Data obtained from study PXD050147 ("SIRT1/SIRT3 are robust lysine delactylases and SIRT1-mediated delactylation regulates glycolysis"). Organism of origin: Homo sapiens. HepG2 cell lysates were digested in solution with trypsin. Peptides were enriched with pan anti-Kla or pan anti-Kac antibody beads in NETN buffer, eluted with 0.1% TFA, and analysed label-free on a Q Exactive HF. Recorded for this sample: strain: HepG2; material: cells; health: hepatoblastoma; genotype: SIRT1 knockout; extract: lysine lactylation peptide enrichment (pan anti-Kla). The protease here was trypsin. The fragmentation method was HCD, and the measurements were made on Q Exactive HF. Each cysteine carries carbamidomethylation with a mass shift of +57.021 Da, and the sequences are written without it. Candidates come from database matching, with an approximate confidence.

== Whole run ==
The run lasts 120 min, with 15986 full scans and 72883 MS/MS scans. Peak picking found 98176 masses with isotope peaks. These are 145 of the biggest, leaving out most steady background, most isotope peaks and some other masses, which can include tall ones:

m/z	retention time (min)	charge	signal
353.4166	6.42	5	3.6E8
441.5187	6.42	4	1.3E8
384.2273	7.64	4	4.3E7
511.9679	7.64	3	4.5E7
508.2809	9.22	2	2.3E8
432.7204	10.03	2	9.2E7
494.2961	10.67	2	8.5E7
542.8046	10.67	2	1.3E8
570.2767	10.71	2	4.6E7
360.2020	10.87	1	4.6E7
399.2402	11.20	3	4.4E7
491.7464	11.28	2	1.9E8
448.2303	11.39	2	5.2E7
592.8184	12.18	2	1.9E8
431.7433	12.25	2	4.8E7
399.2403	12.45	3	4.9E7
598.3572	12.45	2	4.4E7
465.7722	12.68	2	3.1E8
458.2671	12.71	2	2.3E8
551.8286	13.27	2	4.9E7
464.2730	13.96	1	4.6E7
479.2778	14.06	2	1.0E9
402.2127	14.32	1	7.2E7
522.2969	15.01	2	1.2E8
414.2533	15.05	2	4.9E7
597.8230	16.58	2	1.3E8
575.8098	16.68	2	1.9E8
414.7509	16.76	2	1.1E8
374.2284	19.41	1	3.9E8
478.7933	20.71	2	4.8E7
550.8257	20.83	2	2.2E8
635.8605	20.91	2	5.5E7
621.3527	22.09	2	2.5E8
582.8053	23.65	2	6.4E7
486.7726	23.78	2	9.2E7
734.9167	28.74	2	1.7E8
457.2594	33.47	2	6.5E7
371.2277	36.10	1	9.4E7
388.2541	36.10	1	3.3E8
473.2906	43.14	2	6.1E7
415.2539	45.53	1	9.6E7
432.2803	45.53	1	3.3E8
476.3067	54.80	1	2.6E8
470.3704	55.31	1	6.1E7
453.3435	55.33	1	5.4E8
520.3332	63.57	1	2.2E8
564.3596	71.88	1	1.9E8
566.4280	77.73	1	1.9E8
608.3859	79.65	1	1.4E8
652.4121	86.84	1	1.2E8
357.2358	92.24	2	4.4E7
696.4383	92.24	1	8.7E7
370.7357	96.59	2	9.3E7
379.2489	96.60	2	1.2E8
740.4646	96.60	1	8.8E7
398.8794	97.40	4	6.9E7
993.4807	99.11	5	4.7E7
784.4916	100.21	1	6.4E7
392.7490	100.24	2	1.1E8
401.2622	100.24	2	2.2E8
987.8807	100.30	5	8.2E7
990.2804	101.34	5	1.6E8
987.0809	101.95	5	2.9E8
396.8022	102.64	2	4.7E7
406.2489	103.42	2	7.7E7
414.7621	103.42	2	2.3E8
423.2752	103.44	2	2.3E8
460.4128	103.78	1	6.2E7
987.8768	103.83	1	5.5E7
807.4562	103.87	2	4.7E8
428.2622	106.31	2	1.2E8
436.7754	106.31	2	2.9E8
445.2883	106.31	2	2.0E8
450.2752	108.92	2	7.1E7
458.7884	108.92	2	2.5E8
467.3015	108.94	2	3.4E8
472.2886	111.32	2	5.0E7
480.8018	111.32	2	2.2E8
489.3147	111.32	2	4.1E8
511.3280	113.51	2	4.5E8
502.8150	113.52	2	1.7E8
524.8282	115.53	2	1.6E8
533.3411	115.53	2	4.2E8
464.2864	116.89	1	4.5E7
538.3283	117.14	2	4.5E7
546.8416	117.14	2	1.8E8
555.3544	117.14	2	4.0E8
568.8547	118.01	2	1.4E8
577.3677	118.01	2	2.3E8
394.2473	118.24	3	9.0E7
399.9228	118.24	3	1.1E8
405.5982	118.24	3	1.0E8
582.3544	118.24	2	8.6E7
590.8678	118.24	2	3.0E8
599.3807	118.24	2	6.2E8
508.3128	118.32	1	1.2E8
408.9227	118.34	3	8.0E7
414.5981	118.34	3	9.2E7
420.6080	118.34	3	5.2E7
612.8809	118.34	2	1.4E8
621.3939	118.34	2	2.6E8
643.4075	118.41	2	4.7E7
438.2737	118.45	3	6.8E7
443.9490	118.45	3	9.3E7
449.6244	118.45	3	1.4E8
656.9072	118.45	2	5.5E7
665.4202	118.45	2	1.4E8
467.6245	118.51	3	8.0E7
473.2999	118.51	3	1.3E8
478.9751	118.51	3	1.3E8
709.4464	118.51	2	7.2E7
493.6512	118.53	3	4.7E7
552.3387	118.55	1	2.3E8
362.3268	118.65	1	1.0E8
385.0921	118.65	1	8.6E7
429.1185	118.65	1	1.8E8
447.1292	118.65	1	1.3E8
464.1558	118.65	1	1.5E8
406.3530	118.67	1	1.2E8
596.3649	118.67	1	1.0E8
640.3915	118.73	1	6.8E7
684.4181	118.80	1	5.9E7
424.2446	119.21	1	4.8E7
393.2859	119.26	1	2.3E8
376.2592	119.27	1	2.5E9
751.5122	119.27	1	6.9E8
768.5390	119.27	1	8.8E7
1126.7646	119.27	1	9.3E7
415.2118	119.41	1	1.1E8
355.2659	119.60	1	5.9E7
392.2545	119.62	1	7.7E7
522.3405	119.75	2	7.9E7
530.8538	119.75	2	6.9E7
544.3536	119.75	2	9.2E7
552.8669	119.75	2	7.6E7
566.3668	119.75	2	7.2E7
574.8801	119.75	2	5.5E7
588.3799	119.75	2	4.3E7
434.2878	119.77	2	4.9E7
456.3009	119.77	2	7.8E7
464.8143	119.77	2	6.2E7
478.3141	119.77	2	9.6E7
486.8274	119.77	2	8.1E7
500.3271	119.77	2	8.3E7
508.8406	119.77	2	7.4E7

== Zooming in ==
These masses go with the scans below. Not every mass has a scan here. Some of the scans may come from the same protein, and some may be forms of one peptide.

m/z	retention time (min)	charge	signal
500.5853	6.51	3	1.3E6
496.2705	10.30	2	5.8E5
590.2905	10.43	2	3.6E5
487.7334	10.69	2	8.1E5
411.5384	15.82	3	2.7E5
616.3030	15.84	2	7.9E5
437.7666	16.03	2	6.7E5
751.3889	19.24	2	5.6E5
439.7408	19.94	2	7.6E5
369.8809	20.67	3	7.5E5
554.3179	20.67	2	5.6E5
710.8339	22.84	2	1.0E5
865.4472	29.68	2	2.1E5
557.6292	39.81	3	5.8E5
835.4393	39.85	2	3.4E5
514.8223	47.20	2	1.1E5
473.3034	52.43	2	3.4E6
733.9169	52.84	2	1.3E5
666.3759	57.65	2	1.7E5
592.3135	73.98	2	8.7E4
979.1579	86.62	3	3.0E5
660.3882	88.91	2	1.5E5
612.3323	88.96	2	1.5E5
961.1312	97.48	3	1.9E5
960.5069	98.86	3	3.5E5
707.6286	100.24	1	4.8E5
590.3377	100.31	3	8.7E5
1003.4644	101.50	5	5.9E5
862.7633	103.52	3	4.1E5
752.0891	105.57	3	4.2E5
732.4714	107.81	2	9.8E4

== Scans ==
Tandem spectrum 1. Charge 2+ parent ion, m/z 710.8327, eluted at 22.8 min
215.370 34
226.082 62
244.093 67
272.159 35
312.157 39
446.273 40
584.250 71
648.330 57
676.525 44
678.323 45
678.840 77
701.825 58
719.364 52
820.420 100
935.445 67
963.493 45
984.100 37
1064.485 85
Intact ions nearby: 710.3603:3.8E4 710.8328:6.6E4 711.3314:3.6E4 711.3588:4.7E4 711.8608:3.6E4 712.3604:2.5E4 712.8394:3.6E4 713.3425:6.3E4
Possible identities:
1. QDIEDTASDAK[Lactyl]R (confidence 0.85)
Assigned peaks:
  446.273 y3
  648.330 y5
  719.364 y6
  820.420 y7
  935.445 y8
  1064.485 y9
  244.093 b2
  226.082 b2-H2O
  701.825 precursor-H2O(2+)
  272.159 internal AK[Lactyl]

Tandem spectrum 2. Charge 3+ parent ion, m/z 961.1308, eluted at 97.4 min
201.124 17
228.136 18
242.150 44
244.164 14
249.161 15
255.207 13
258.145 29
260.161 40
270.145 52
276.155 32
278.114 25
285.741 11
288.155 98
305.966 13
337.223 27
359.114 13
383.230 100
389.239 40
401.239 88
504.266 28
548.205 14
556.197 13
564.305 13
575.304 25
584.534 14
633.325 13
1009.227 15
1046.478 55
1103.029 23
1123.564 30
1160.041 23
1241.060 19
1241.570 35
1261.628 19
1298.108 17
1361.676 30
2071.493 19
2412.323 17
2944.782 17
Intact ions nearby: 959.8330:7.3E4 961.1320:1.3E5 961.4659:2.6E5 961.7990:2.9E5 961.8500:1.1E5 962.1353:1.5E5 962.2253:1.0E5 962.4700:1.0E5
Possible identities:
1. K[Lactyl]SIYNLNEDEELTHYGQSLADIEK (confidence 0.40)
Assigned peaks:
  276.155 y2
  389.239 y3
  504.266 y4
  575.304 y5
  1123.564 y10
  1361.676 y12
  288.155 b2
  401.239 b3
  201.124 b3(2+)
  564.305 b4
  258.145 y2-H2O
  270.145 b2-H2O
  383.230 b3-H2O
  260.161 a2
  228.136 internal NL
  278.114 internal YN

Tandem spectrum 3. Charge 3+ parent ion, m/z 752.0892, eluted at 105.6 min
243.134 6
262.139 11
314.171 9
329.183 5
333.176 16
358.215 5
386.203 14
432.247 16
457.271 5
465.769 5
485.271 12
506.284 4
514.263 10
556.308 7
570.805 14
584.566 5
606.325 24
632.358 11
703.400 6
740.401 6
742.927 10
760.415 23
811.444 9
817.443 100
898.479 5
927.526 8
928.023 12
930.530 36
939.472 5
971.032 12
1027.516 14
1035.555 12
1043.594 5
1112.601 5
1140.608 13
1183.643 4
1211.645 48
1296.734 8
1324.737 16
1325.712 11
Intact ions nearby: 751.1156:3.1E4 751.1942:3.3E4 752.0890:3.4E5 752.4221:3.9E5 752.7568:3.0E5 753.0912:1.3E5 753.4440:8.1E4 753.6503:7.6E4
Possible identities:
1. ALESPERPFLAILGGAK[Lactyl]VADK (confidence 0.75)
Assigned peaks:
  262.139 y2
  333.176 y3
  432.247 y4
  632.358 y5
  703.400 y6
  760.415 y7
  817.443 y8
  930.530 y9
  465.769 y9(2+)
  1043.594 y10
  927.526 y17(2+)
  971.032 y18(2+)
  1035.555 y19(2+)
  314.171 b3
  1027.516 b9
  514.263 b9(2+)
  1140.608 b10
  570.805 b10(2+)
  1211.645 b11
  606.325 b11(2+)
  1324.737 b12
  1112.601 a10
  1183.643 a11
  1296.734 a12
  243.134 internal LE
  329.183 internal GAK[Lactyl]
  386.203 internal GGAK[Lactyl]
  928.023 y17(2+) iso1

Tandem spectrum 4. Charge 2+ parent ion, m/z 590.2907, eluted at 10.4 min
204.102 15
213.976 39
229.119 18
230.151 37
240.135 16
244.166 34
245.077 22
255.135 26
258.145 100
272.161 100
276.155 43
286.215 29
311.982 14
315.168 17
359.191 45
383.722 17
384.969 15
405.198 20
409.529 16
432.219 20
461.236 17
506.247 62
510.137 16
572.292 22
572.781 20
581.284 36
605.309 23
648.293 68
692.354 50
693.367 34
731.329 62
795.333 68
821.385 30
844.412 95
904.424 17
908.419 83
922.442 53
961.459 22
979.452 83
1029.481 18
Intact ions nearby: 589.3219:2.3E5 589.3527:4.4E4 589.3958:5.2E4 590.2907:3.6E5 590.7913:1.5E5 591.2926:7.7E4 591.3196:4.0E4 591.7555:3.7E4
Possible identities:
1. K[Lactyl]GTESVTEEK (confidence 0.90)
Assigned peaks:
  276.155 y2
  405.198 y3
  506.247 y4
  605.309 y5
  692.354 y6
  821.385 y7
  922.442 y8
  979.452 y9
  258.145 b2
  359.191 b3
  904.424 b8
  961.459 y9-H2O
  240.135 b2-H2O
  230.151 a2
  581.284 precursor-H2O(2+)

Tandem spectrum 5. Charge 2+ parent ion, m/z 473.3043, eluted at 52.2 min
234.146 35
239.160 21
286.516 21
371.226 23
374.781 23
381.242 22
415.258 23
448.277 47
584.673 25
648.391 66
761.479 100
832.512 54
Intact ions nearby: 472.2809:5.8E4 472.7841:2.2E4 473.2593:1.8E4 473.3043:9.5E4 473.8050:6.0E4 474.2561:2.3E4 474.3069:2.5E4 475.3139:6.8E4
Possible identities:
1. LALK[Lactyl]TLSK (confidence 0.90)
Assigned peaks:
  234.146 y2
  448.277 y4
  648.391 y5
  761.479 y6
  381.242 y6(2+)
  832.512 y7
  415.258 internal LK[Lactyl]T

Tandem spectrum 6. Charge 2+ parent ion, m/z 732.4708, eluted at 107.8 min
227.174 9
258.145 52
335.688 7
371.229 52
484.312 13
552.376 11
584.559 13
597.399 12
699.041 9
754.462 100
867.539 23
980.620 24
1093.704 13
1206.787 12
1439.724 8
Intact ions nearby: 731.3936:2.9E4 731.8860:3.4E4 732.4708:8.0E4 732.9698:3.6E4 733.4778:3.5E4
Possible identities:
1. GK[Lactyl]LLLIPQGAILR (confidence 0.40)
Assigned peaks:
  754.462 y7
  867.539 y8
  980.620 y9
  1093.704 y10
  1206.787 y11
  258.145 b2
  371.229 b3
  484.312 b4
  597.399 b5
  227.174 internal LL

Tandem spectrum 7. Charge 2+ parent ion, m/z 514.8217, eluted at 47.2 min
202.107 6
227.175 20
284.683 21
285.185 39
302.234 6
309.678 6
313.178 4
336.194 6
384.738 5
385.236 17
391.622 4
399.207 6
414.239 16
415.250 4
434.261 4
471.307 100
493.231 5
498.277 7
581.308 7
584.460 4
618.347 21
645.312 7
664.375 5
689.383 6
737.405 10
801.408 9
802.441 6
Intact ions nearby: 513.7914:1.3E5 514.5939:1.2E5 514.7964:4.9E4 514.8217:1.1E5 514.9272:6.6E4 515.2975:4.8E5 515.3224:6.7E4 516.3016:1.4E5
Possible identities:
1. LLLAPSSK[Lactyl]K (confidence 0.80)
2. LLLAPSSKK[Lactyl] (confidence 0.05)
Assigned peaks for the leading candidate:
  434.261 y3
  618.347 y5
  309.678 y5(2+)
  689.383 y6
  227.175 b2
  336.194 y6-H2O(2+)

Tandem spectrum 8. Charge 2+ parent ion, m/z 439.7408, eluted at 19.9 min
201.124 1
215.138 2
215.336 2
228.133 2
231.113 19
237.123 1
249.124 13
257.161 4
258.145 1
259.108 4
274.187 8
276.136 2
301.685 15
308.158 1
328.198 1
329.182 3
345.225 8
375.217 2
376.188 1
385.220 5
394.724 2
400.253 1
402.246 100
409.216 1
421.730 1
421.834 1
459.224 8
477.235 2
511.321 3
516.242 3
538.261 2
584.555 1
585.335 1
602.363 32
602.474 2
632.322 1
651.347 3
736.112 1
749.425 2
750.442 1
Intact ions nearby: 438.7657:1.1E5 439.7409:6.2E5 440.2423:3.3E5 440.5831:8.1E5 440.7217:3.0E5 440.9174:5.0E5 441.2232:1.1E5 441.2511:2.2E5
Possible identities:
1. EFK[Lactyl]GAVR (confidence 0.75)
Assigned peaks:
  274.187 y2
  345.225 y3
  402.246 y4
  602.363 y5
  301.685 y5(2+)
  749.425 y6
  375.217 y6(2+)
  477.235 b3
  257.161 y2-NH3
  328.198 y3-NH3
  385.220 y4-NH3
  585.335 y5-NH3
  259.108 b2-H2O
  459.224 b3-H2O
  516.242 b4-H2O
  249.124 a2
  228.133 internal GAV
  258.145 internal K[Lactyl]G
  329.182 internal K[Lactyl]GA

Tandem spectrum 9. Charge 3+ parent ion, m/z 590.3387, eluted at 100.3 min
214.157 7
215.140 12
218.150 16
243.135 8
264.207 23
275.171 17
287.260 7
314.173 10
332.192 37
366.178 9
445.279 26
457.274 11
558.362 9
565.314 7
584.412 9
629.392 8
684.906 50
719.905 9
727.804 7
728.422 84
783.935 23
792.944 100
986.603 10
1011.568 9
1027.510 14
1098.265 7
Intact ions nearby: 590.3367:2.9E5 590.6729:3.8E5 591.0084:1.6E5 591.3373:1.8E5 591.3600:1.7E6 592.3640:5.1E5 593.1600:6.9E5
Possible identities:
1. ALESPERPFLAILGGAK (confidence 0.99)
Assigned peaks:
  218.150 y2
  275.171 y3
  332.192 y4
  445.279 y5
  558.362 y6
  629.392 y7
  986.603 y10
  684.906 y13(2+)
  728.422 y14(2+)
  792.944 y15(2+)
  314.173 b3
  1027.510 b9
  719.905 y14-NH3(2+)
  783.935 y15-H2O(2+)
  215.140 internal LE-CO
  243.135 internal LE

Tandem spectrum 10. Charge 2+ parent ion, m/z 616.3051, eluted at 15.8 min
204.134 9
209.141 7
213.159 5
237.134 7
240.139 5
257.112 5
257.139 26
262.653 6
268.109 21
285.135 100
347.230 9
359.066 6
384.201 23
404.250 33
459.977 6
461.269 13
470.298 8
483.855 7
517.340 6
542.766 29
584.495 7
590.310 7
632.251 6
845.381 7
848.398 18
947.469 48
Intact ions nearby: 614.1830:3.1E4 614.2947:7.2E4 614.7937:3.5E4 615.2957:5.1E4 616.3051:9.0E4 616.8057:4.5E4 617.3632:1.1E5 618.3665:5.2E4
Possible identities:
1. FHVEEEGK[Lactyl]GK (confidence 0.70)
Assigned peaks:
  204.134 y2
  404.250 y3
  461.269 y4
  590.310 y5
  848.398 y7
  947.469 y8
  542.766 y9(2+)
  285.135 b2
  384.201 b3
  257.139 a2
  209.141 internal HV-CO
  237.134 internal HV

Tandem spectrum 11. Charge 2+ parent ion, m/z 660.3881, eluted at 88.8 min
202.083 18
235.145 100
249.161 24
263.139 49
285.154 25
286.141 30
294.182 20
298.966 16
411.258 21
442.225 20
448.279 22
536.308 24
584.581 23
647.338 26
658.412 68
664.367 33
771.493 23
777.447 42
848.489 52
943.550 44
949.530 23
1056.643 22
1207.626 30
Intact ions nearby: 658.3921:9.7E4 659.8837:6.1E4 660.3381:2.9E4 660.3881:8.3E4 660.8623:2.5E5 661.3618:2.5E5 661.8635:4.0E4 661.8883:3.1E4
Possible identities:
1. VYLGDIPLK[Lactyl]TK at M+1 (confidence 0.85)
Assigned peaks:
  448.279 y3
  658.412 y5
  771.493 y6
  943.550 y8
  1056.643 y9
  263.139 b2
  536.308 b9(2+)
  235.145 a2
  286.141 internal LGD
  411.258 internal PLK[Lactyl]

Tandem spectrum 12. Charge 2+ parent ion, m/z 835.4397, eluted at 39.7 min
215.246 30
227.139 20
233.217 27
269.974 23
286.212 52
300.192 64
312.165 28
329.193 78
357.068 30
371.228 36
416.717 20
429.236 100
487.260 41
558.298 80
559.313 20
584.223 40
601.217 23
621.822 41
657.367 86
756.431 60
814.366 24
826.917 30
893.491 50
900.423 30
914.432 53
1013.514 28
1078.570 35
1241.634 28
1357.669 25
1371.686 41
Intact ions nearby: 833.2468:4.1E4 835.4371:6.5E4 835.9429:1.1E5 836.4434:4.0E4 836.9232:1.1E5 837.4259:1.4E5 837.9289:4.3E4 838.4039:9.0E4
Possible identities:
1. K[Lactyl]LDYGQHVVAGTPGR (confidence 0.70)
Assigned peaks:
  329.193 y3
  487.260 y5
  558.298 y6
  657.367 y7
  756.431 y8
  893.491 y9
  1078.570 y11
  1241.634 y12
  429.236 b3
  914.432 b7
  312.165 y3-NH3
  286.212 a2
  826.917 precursor-NH3(2+)

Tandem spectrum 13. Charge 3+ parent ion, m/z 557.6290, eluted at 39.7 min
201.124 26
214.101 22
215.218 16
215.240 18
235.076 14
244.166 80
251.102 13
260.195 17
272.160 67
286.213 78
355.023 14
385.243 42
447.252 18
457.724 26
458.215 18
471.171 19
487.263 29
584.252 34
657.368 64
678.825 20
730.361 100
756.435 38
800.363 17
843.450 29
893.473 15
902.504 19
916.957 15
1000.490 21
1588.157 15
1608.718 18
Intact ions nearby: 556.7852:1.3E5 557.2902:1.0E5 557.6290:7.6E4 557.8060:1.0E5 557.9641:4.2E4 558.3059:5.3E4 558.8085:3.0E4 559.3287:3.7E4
Possible identities:
1. K[Lactyl]LDYGQHVVAGTPGR at M+1 (confidence 0.40)
Assigned peaks:
  487.263 y5
  657.368 y7
  756.435 y8
  447.252 y9(2+)
  457.724 b7(2+)
  286.213 a2

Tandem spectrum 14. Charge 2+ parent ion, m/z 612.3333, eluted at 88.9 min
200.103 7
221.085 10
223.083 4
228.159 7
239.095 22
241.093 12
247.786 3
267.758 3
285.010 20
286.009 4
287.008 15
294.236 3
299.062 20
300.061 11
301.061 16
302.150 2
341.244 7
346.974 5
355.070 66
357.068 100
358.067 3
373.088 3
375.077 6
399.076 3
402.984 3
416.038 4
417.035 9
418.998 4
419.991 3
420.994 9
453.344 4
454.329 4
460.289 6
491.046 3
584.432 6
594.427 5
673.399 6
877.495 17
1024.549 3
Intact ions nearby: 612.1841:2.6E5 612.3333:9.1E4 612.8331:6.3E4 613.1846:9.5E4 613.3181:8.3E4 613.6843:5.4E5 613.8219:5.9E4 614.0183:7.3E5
Possible identities:
1. GAAFGFNVIATR (confidence 0.70)
Assigned peaks:
  460.289 y4
  673.399 y6
  877.495 y8
  1024.549 y9
  200.103 b3

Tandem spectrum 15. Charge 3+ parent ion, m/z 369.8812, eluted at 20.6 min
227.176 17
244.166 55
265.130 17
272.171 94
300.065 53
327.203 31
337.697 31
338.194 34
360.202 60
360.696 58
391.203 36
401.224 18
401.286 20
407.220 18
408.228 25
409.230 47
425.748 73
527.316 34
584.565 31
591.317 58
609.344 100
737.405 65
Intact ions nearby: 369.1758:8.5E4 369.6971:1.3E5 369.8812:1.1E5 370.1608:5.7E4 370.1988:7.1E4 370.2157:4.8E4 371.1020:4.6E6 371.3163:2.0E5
Possible identities:
1. GSILQK[Lactyl]HPR (confidence 0.90)
Assigned peaks:
  272.171 y2
  409.230 y3
  609.344 y4
  737.405 y5
  425.748 y6(2+)
  360.696 y5-NH3(2+)
  227.176 internal IL

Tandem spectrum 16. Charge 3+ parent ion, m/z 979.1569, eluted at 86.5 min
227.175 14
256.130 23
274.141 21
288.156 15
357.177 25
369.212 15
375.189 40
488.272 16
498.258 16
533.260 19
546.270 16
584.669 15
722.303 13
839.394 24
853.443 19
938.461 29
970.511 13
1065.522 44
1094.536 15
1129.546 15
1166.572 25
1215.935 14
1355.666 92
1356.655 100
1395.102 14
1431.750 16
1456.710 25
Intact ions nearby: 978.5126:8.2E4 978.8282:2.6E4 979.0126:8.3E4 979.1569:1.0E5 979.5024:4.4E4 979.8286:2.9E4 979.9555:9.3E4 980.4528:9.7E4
Possible identities:
1. HEVSGETVVFQGGALGK[Lactyl]TPDGQGLSTYK at M+1 (confidence 0.40)
Assigned peaks:
  498.258 y4
  853.443 y8
  1065.522 y10
  533.260 y10(2+)
  1166.572 y11
  839.394 b8
  938.461 b9

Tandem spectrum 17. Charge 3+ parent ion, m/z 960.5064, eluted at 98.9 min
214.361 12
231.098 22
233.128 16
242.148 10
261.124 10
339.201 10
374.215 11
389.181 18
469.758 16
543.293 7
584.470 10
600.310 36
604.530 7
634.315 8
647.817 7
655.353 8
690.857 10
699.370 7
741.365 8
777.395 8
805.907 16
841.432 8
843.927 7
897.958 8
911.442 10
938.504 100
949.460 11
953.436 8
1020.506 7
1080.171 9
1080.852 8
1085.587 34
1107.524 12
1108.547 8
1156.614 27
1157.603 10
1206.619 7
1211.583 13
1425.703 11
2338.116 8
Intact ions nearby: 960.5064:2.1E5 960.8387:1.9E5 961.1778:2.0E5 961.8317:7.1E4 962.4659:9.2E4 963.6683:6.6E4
Possible identities:
1. TEISVESK[Lactyl]HQTLQGLAFPLQPEAQR (confidence 0.25)
Assigned peaks:
  374.215 y3
  600.310 y5
  938.504 y8
  469.758 y8(2+)
  543.293 y9(2+)
  1156.614 y10
  231.098 b2
  1211.583 b10
  777.395 b13(2+)
  805.907 b14(2+)
  897.958 b16(2+)
  655.353 y12-NH3(2+)
  647.817 b11-H2O(2+)
  242.148 internal LQ
  339.201 internal PLQ

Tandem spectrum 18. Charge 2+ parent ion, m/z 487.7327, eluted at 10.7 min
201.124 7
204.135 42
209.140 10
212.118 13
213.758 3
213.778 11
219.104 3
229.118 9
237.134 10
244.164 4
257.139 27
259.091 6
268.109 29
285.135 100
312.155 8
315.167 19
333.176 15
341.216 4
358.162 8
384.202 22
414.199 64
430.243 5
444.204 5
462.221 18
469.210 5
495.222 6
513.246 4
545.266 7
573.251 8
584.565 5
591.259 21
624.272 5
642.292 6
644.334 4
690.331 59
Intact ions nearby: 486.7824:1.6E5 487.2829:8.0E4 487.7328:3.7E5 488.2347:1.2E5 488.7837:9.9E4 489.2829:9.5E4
Possible identities:
1. FHVEEEGK (confidence 0.99)
Assigned peaks:
  204.135 y2
  333.176 y3
  462.221 y4
  591.259 y5
  690.331 y6
  414.199 y7(2+)
  285.135 b2
  384.202 b3
  513.246 b4
  642.292 b5
  315.167 y3-H2O
  573.251 y5-H2O
  624.272 b5-H2O
  257.139 a2
  201.124 internal VE-CO
  209.140 internal HV-CO
  229.118 internal VE
  237.134 internal HV
  259.091 internal EE
  358.162 internal VEE
  495.222 internal HVEE

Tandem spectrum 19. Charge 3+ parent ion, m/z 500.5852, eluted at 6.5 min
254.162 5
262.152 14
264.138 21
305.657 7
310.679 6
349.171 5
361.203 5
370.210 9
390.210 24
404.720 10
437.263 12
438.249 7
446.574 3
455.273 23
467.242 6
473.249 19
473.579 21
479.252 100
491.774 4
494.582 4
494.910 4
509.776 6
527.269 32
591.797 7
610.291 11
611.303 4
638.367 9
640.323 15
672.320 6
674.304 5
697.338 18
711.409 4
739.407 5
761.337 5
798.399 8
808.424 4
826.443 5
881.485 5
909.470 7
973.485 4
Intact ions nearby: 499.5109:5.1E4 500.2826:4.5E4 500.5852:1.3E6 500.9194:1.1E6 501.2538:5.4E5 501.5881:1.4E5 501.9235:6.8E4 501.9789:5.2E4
Possible identities:
1. RPPSK[Lactyl]TSM[Oxidation]HQSR (confidence 0.90)
Assigned peaks:
  262.152 y2
  390.210 y3
  527.269 y4
  264.138 y4(2+)
  674.304 y5
  761.337 y6
  672.320 y11(2+)
  254.162 b2
  438.249 b4
  638.367 b5
  739.407 b6
  370.210 b6(2+)
  826.443 b7
  973.485 b8
  697.338 y6-CH4SO
  640.323 y11-CH4SO(2+)
  310.679 b5-H2O(2+)
  361.203 b6-H2O(2+)
  808.424 b7-H2O
  404.720 b7-H2O(2+)
  479.252 precursor-CH4SO(3+)
  494.582 precursor-H2O(3+)
  494.910 precursor-NH3(3+)

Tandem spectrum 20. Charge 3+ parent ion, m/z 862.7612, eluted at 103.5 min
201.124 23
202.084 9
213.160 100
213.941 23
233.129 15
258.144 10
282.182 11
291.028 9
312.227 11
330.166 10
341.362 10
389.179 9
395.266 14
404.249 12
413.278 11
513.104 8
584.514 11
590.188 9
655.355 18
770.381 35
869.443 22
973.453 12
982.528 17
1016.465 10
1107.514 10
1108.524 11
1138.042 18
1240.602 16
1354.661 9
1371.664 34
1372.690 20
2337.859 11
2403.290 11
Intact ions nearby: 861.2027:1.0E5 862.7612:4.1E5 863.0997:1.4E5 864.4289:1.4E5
Possible identities:
1. VLVTVEEDDTIMEELVDNHGK[Lactyl]K at M+1 (confidence 0.40)
Assigned peaks:
  404.249 y3
  655.355 y5
  770.381 y6
  869.443 y7
  982.528 y8
  1240.602 y10
  1371.664 y11
  213.160 b2
  312.227 b3
  413.278 b4
  395.266 b4-H2O
  201.124 internal VT
  258.144 internal GK[Lactyl]
  330.166 internal TVE

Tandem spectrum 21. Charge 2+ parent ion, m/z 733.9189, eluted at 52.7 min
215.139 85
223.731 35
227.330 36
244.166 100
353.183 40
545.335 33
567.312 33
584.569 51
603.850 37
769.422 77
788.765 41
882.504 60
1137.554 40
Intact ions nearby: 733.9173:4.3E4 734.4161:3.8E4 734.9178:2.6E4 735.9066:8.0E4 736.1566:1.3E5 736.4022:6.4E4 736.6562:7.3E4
Possible identities:
1. EIQTLLSHK[Lactyl]TPK (confidence 0.35)
Assigned peaks:
  244.166 y2
  545.335 y4
  769.422 y6
  882.504 y7
  603.850 y10-H2O(2+)
  353.183 b3-H2O
  567.312 b5-H2O
  215.139 a2

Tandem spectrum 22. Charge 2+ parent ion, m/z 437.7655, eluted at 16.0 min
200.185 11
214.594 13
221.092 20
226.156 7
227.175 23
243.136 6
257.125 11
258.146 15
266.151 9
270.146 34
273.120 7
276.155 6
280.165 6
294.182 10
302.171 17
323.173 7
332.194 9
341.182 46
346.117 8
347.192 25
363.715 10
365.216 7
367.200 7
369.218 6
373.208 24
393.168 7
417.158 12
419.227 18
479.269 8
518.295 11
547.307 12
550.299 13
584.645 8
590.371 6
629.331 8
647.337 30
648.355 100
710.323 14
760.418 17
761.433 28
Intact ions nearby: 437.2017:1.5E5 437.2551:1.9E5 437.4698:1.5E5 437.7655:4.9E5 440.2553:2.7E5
Possible identities:
1. LITK[Lactyl]AEK (confidence 0.90)
Assigned peaks:
  276.155 y2
  347.192 y3
  547.307 y4
  648.355 y5
  761.433 y6
  227.175 b2
  258.146 y2-H2O
  373.208 internal TK[Lactyl]A

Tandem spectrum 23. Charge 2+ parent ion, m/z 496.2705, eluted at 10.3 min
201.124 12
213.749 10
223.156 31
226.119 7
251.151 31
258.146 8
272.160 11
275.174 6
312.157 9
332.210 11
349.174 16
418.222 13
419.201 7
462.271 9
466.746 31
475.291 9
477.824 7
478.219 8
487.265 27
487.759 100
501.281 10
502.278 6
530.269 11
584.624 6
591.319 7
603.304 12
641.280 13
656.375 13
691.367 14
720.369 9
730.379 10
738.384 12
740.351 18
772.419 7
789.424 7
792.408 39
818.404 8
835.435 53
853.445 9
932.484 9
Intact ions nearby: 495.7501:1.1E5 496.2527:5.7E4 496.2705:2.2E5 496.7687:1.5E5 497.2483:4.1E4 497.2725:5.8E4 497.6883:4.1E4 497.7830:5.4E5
Possible identities:
1. RPFEK[Lactyl]SR (confidence 0.70)
Assigned peaks:
  462.271 y3
  591.319 y4
  738.384 y5
  835.435 y6
  418.222 y6(2+)
  530.269 b4
  720.369 y5-H2O
  818.404 y6-NH3
  502.278 a4
  487.265 precursor-H2O(2+)
  487.759 precursor-NH3(2+)

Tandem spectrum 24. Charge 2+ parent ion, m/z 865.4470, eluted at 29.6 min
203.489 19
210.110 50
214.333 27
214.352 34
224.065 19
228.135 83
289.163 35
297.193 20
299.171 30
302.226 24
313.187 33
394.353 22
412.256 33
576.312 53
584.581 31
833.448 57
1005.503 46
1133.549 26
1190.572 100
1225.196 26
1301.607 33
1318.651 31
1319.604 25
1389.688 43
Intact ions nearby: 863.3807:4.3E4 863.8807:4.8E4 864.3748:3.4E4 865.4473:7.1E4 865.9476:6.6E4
Possible identities:
1. GAVLAQGQGDGTVSK[Lactyl]GGR (confidence 0.90)
Assigned peaks:
  289.163 y3
  576.312 y5
  833.448 y8
  1005.503 y10
  1133.549 y11
  1190.572 y12
  1318.651 y13
  1389.688 y14
  228.135 b3
  412.256 b5
  1301.607 y13-NH3
  313.187 internal LAQ

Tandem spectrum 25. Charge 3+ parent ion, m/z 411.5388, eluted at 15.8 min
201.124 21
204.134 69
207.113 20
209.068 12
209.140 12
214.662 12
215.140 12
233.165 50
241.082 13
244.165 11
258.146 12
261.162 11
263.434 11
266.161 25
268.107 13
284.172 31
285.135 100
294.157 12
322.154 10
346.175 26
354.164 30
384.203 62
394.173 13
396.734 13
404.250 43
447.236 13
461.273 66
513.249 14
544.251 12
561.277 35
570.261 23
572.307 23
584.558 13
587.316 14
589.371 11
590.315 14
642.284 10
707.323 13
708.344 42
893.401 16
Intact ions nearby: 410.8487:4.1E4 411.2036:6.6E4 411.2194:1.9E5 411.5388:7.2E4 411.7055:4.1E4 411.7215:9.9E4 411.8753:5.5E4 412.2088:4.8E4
Possible identities:
1. FHVEEEGK[Lactyl]GK at M+1 (confidence 0.90)
Assigned peaks:
  204.134 y2
  404.250 y3
  461.273 y4
  590.315 y5
  285.135 b2
  384.203 b3
  513.249 b4
  642.284 b5
  572.307 y5-H2O
  258.146 internal GK[Lactyl]

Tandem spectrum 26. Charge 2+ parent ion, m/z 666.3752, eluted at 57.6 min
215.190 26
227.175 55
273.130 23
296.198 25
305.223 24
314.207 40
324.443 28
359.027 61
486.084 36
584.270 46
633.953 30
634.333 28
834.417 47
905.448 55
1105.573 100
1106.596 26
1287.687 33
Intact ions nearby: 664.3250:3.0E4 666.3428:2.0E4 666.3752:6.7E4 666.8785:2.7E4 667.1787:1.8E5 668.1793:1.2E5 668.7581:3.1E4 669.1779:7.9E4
Possible identities:
1. ILSLAAEK[Lactyl]TADK (confidence 0.35)
Assigned peaks:
  634.333 y5
  834.417 y7
  905.448 y8
  1105.573 y10
  227.175 b2
  314.207 b3
  296.198 b3-H2O

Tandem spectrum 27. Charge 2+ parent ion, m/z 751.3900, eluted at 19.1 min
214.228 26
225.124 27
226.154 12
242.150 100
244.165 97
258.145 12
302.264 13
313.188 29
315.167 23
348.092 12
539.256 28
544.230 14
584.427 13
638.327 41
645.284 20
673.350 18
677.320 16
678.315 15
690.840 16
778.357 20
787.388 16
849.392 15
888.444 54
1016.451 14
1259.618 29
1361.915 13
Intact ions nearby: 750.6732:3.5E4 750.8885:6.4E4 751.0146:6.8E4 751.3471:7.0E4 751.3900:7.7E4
Possible identities:
1. LQASNVTNK[Lactyl]NDPK at M+1 (confidence 0.90)
Assigned peaks:
  244.165 y2
  673.350 y5
  787.388 y6
  888.444 y7
  1259.618 y11
  242.150 b2
  313.188 b3
  226.154 y2-H2O
  225.124 b2-NH3
  315.167 internal NK[Lactyl]

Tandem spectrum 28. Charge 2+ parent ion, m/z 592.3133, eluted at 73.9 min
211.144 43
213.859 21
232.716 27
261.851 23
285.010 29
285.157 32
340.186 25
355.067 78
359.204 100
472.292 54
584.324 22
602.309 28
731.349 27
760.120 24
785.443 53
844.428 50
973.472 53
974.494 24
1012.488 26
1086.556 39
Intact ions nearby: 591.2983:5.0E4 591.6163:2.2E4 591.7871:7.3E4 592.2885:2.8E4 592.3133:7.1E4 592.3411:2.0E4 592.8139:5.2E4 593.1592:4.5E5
Possible identities:
1. PLELELCPGR (confidence 0.99)
Assigned peaks:
  602.309 y5
  731.349 y6
  844.428 y7
  973.472 y8
  1086.556 y9
  211.144 b2
  340.186 b3

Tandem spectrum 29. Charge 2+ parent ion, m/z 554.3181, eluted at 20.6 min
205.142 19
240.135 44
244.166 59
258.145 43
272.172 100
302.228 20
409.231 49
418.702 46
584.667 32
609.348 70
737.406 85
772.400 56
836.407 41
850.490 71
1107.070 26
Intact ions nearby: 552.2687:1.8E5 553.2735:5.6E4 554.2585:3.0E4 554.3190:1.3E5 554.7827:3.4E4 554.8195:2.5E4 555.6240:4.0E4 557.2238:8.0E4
The same neutral mass as scan 15, at another charge and at about the same time. The peaks in common include that scan's y2, y3, y4 and y5.
Possible identities:
1. GSILQK[Lactyl]HPR (confidence 0.90)
Assigned peaks:
  272.172 y2
  409.231 y3
  609.348 y4
  737.406 y5
  850.490 y6
  258.145 b3
  240.135 b3-H2O

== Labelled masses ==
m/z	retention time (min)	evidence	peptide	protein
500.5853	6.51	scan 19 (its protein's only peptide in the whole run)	RPPSK[Lactyl]TSM[Oxidation]HQSR	SETDB1 (rests on one peptide)
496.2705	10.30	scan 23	RPFEK[Lactyl]SR (uncertain)	RPS9, if the peptide is right
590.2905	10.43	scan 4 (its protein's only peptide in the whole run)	K[Lactyl]GTESVTEEK	STAT6 (rests on one peptide)
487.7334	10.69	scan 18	FHVEEEGK	PGK1 (or a close relative)
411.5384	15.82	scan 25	FHVEEEGK[Lactyl]GK at M+1	PGK1
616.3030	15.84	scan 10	FHVEEEGK[Lactyl]GK (uncertain)	PGK1, if the peptide is right
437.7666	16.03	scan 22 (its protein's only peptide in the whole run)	LITK[Lactyl]AEK	LARP7 (rests on one peptide)
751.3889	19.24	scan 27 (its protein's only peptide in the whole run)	LQASNVTNK[Lactyl]NDPK at M+1	RALY (rests on one peptide)
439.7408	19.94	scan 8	EFK[Lactyl]GAVR (uncertain)	NOP14, if the peptide is right
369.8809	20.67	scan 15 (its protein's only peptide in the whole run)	GSILQK[Lactyl]HPR	EIF2B3 (rests on one peptide)
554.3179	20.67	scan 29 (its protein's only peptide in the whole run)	GSILQK[Lactyl]HPR	EIF2B3 (rests on one peptide)
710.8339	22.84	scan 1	QDIEDTASDAK[Lactyl]R	RFX5
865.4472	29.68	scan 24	GAVLAQGQGDGTVSK[Lactyl]GGR	RFX5
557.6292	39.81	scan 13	K[Lactyl]LDYGQHVVAGTPGR at M+1 (only a guess)	EIF4A3, if the peptide is right
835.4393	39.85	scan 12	K[Lactyl]LDYGQHVVAGTPGR (uncertain)	EIF4A3, if the peptide is right
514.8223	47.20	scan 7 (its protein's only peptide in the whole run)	LLLAPSSK[Lactyl]K (site uncertain)	MOV10 (rests on one peptide)
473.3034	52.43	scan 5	LALK[Lactyl]TLSK	ECPAS (or a close relative)
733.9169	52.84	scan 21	EIQTLLSHK[Lactyl]TPK (only a guess)	NOP14, if the peptide is right
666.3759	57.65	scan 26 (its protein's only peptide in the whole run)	ILSLAAEK[Lactyl]TADK (only a guess)	FANCI, if the peptide is right (rests on one peptide)
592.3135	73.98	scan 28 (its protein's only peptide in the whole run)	PLELELCPGR	NANS (rests on one peptide)
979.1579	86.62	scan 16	HEVSGETVVFQGGALGK[Lactyl]TPDGQGLSTYK at M+1 (only a guess)	ECPAS, if the peptide is right
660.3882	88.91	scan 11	VYLGDIPLK[Lactyl]TK at M+1	ECPAS
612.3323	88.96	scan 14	GAAFGFNVIATR (uncertain)	ECPAS, if the peptide is right
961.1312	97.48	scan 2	K[Lactyl]SIYNLNEDEELTHYGQSLADIEK (only a guess)	NOP14, if the peptide is right
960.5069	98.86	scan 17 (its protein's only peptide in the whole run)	TEISVESK[Lactyl]HQTLQGLAFPLQPEAQR (only a guess)	TWF2, if the peptide is right (rests on one peptide)
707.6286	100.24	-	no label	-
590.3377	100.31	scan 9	ALESPERPFLAILGGAK	PGK1
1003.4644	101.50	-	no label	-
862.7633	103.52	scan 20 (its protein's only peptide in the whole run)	VLVTVEEDDTIMEELVDNHGK[Lactyl]K at M+1 (only a guess)	NANS, if the peptide is right (rests on one peptide)
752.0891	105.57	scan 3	ALESPERPFLAILGGAK[Lactyl]VADK (uncertain)	PGK1, if the peptide is right
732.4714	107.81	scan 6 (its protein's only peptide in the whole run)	GK[Lactyl]LLLIPQGAILR (only a guess)	YEATS2, if the peptide is right (rests on one peptide)

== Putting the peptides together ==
- Scans 1 and 24: 2 peptides of DNA-binding protein RFX5 (RFX5, P48382). These scans cover residues 453-464 and 527-544 of its 616 residues.
- Scans 5 and 11: 2 peptides of Proteasome adapter and scaffold protein ECM29 (ECPAS, Q5VYK3). These scans cover residues 305-315 and 1226-1233 of its 1845 residues. 1 of the peptides could also come from a close relative. Scans 14 and 16 may belong here too.
- Scans 9, 18 and 25: 3 peptides of Phosphoglycerate kinase 1 (PGK1, P00558). These scans cover residues 124-133 and 200-216 of its 417 residues. 1 of the peptides could also come from a close relative. Scans 3 and 10 may belong here too.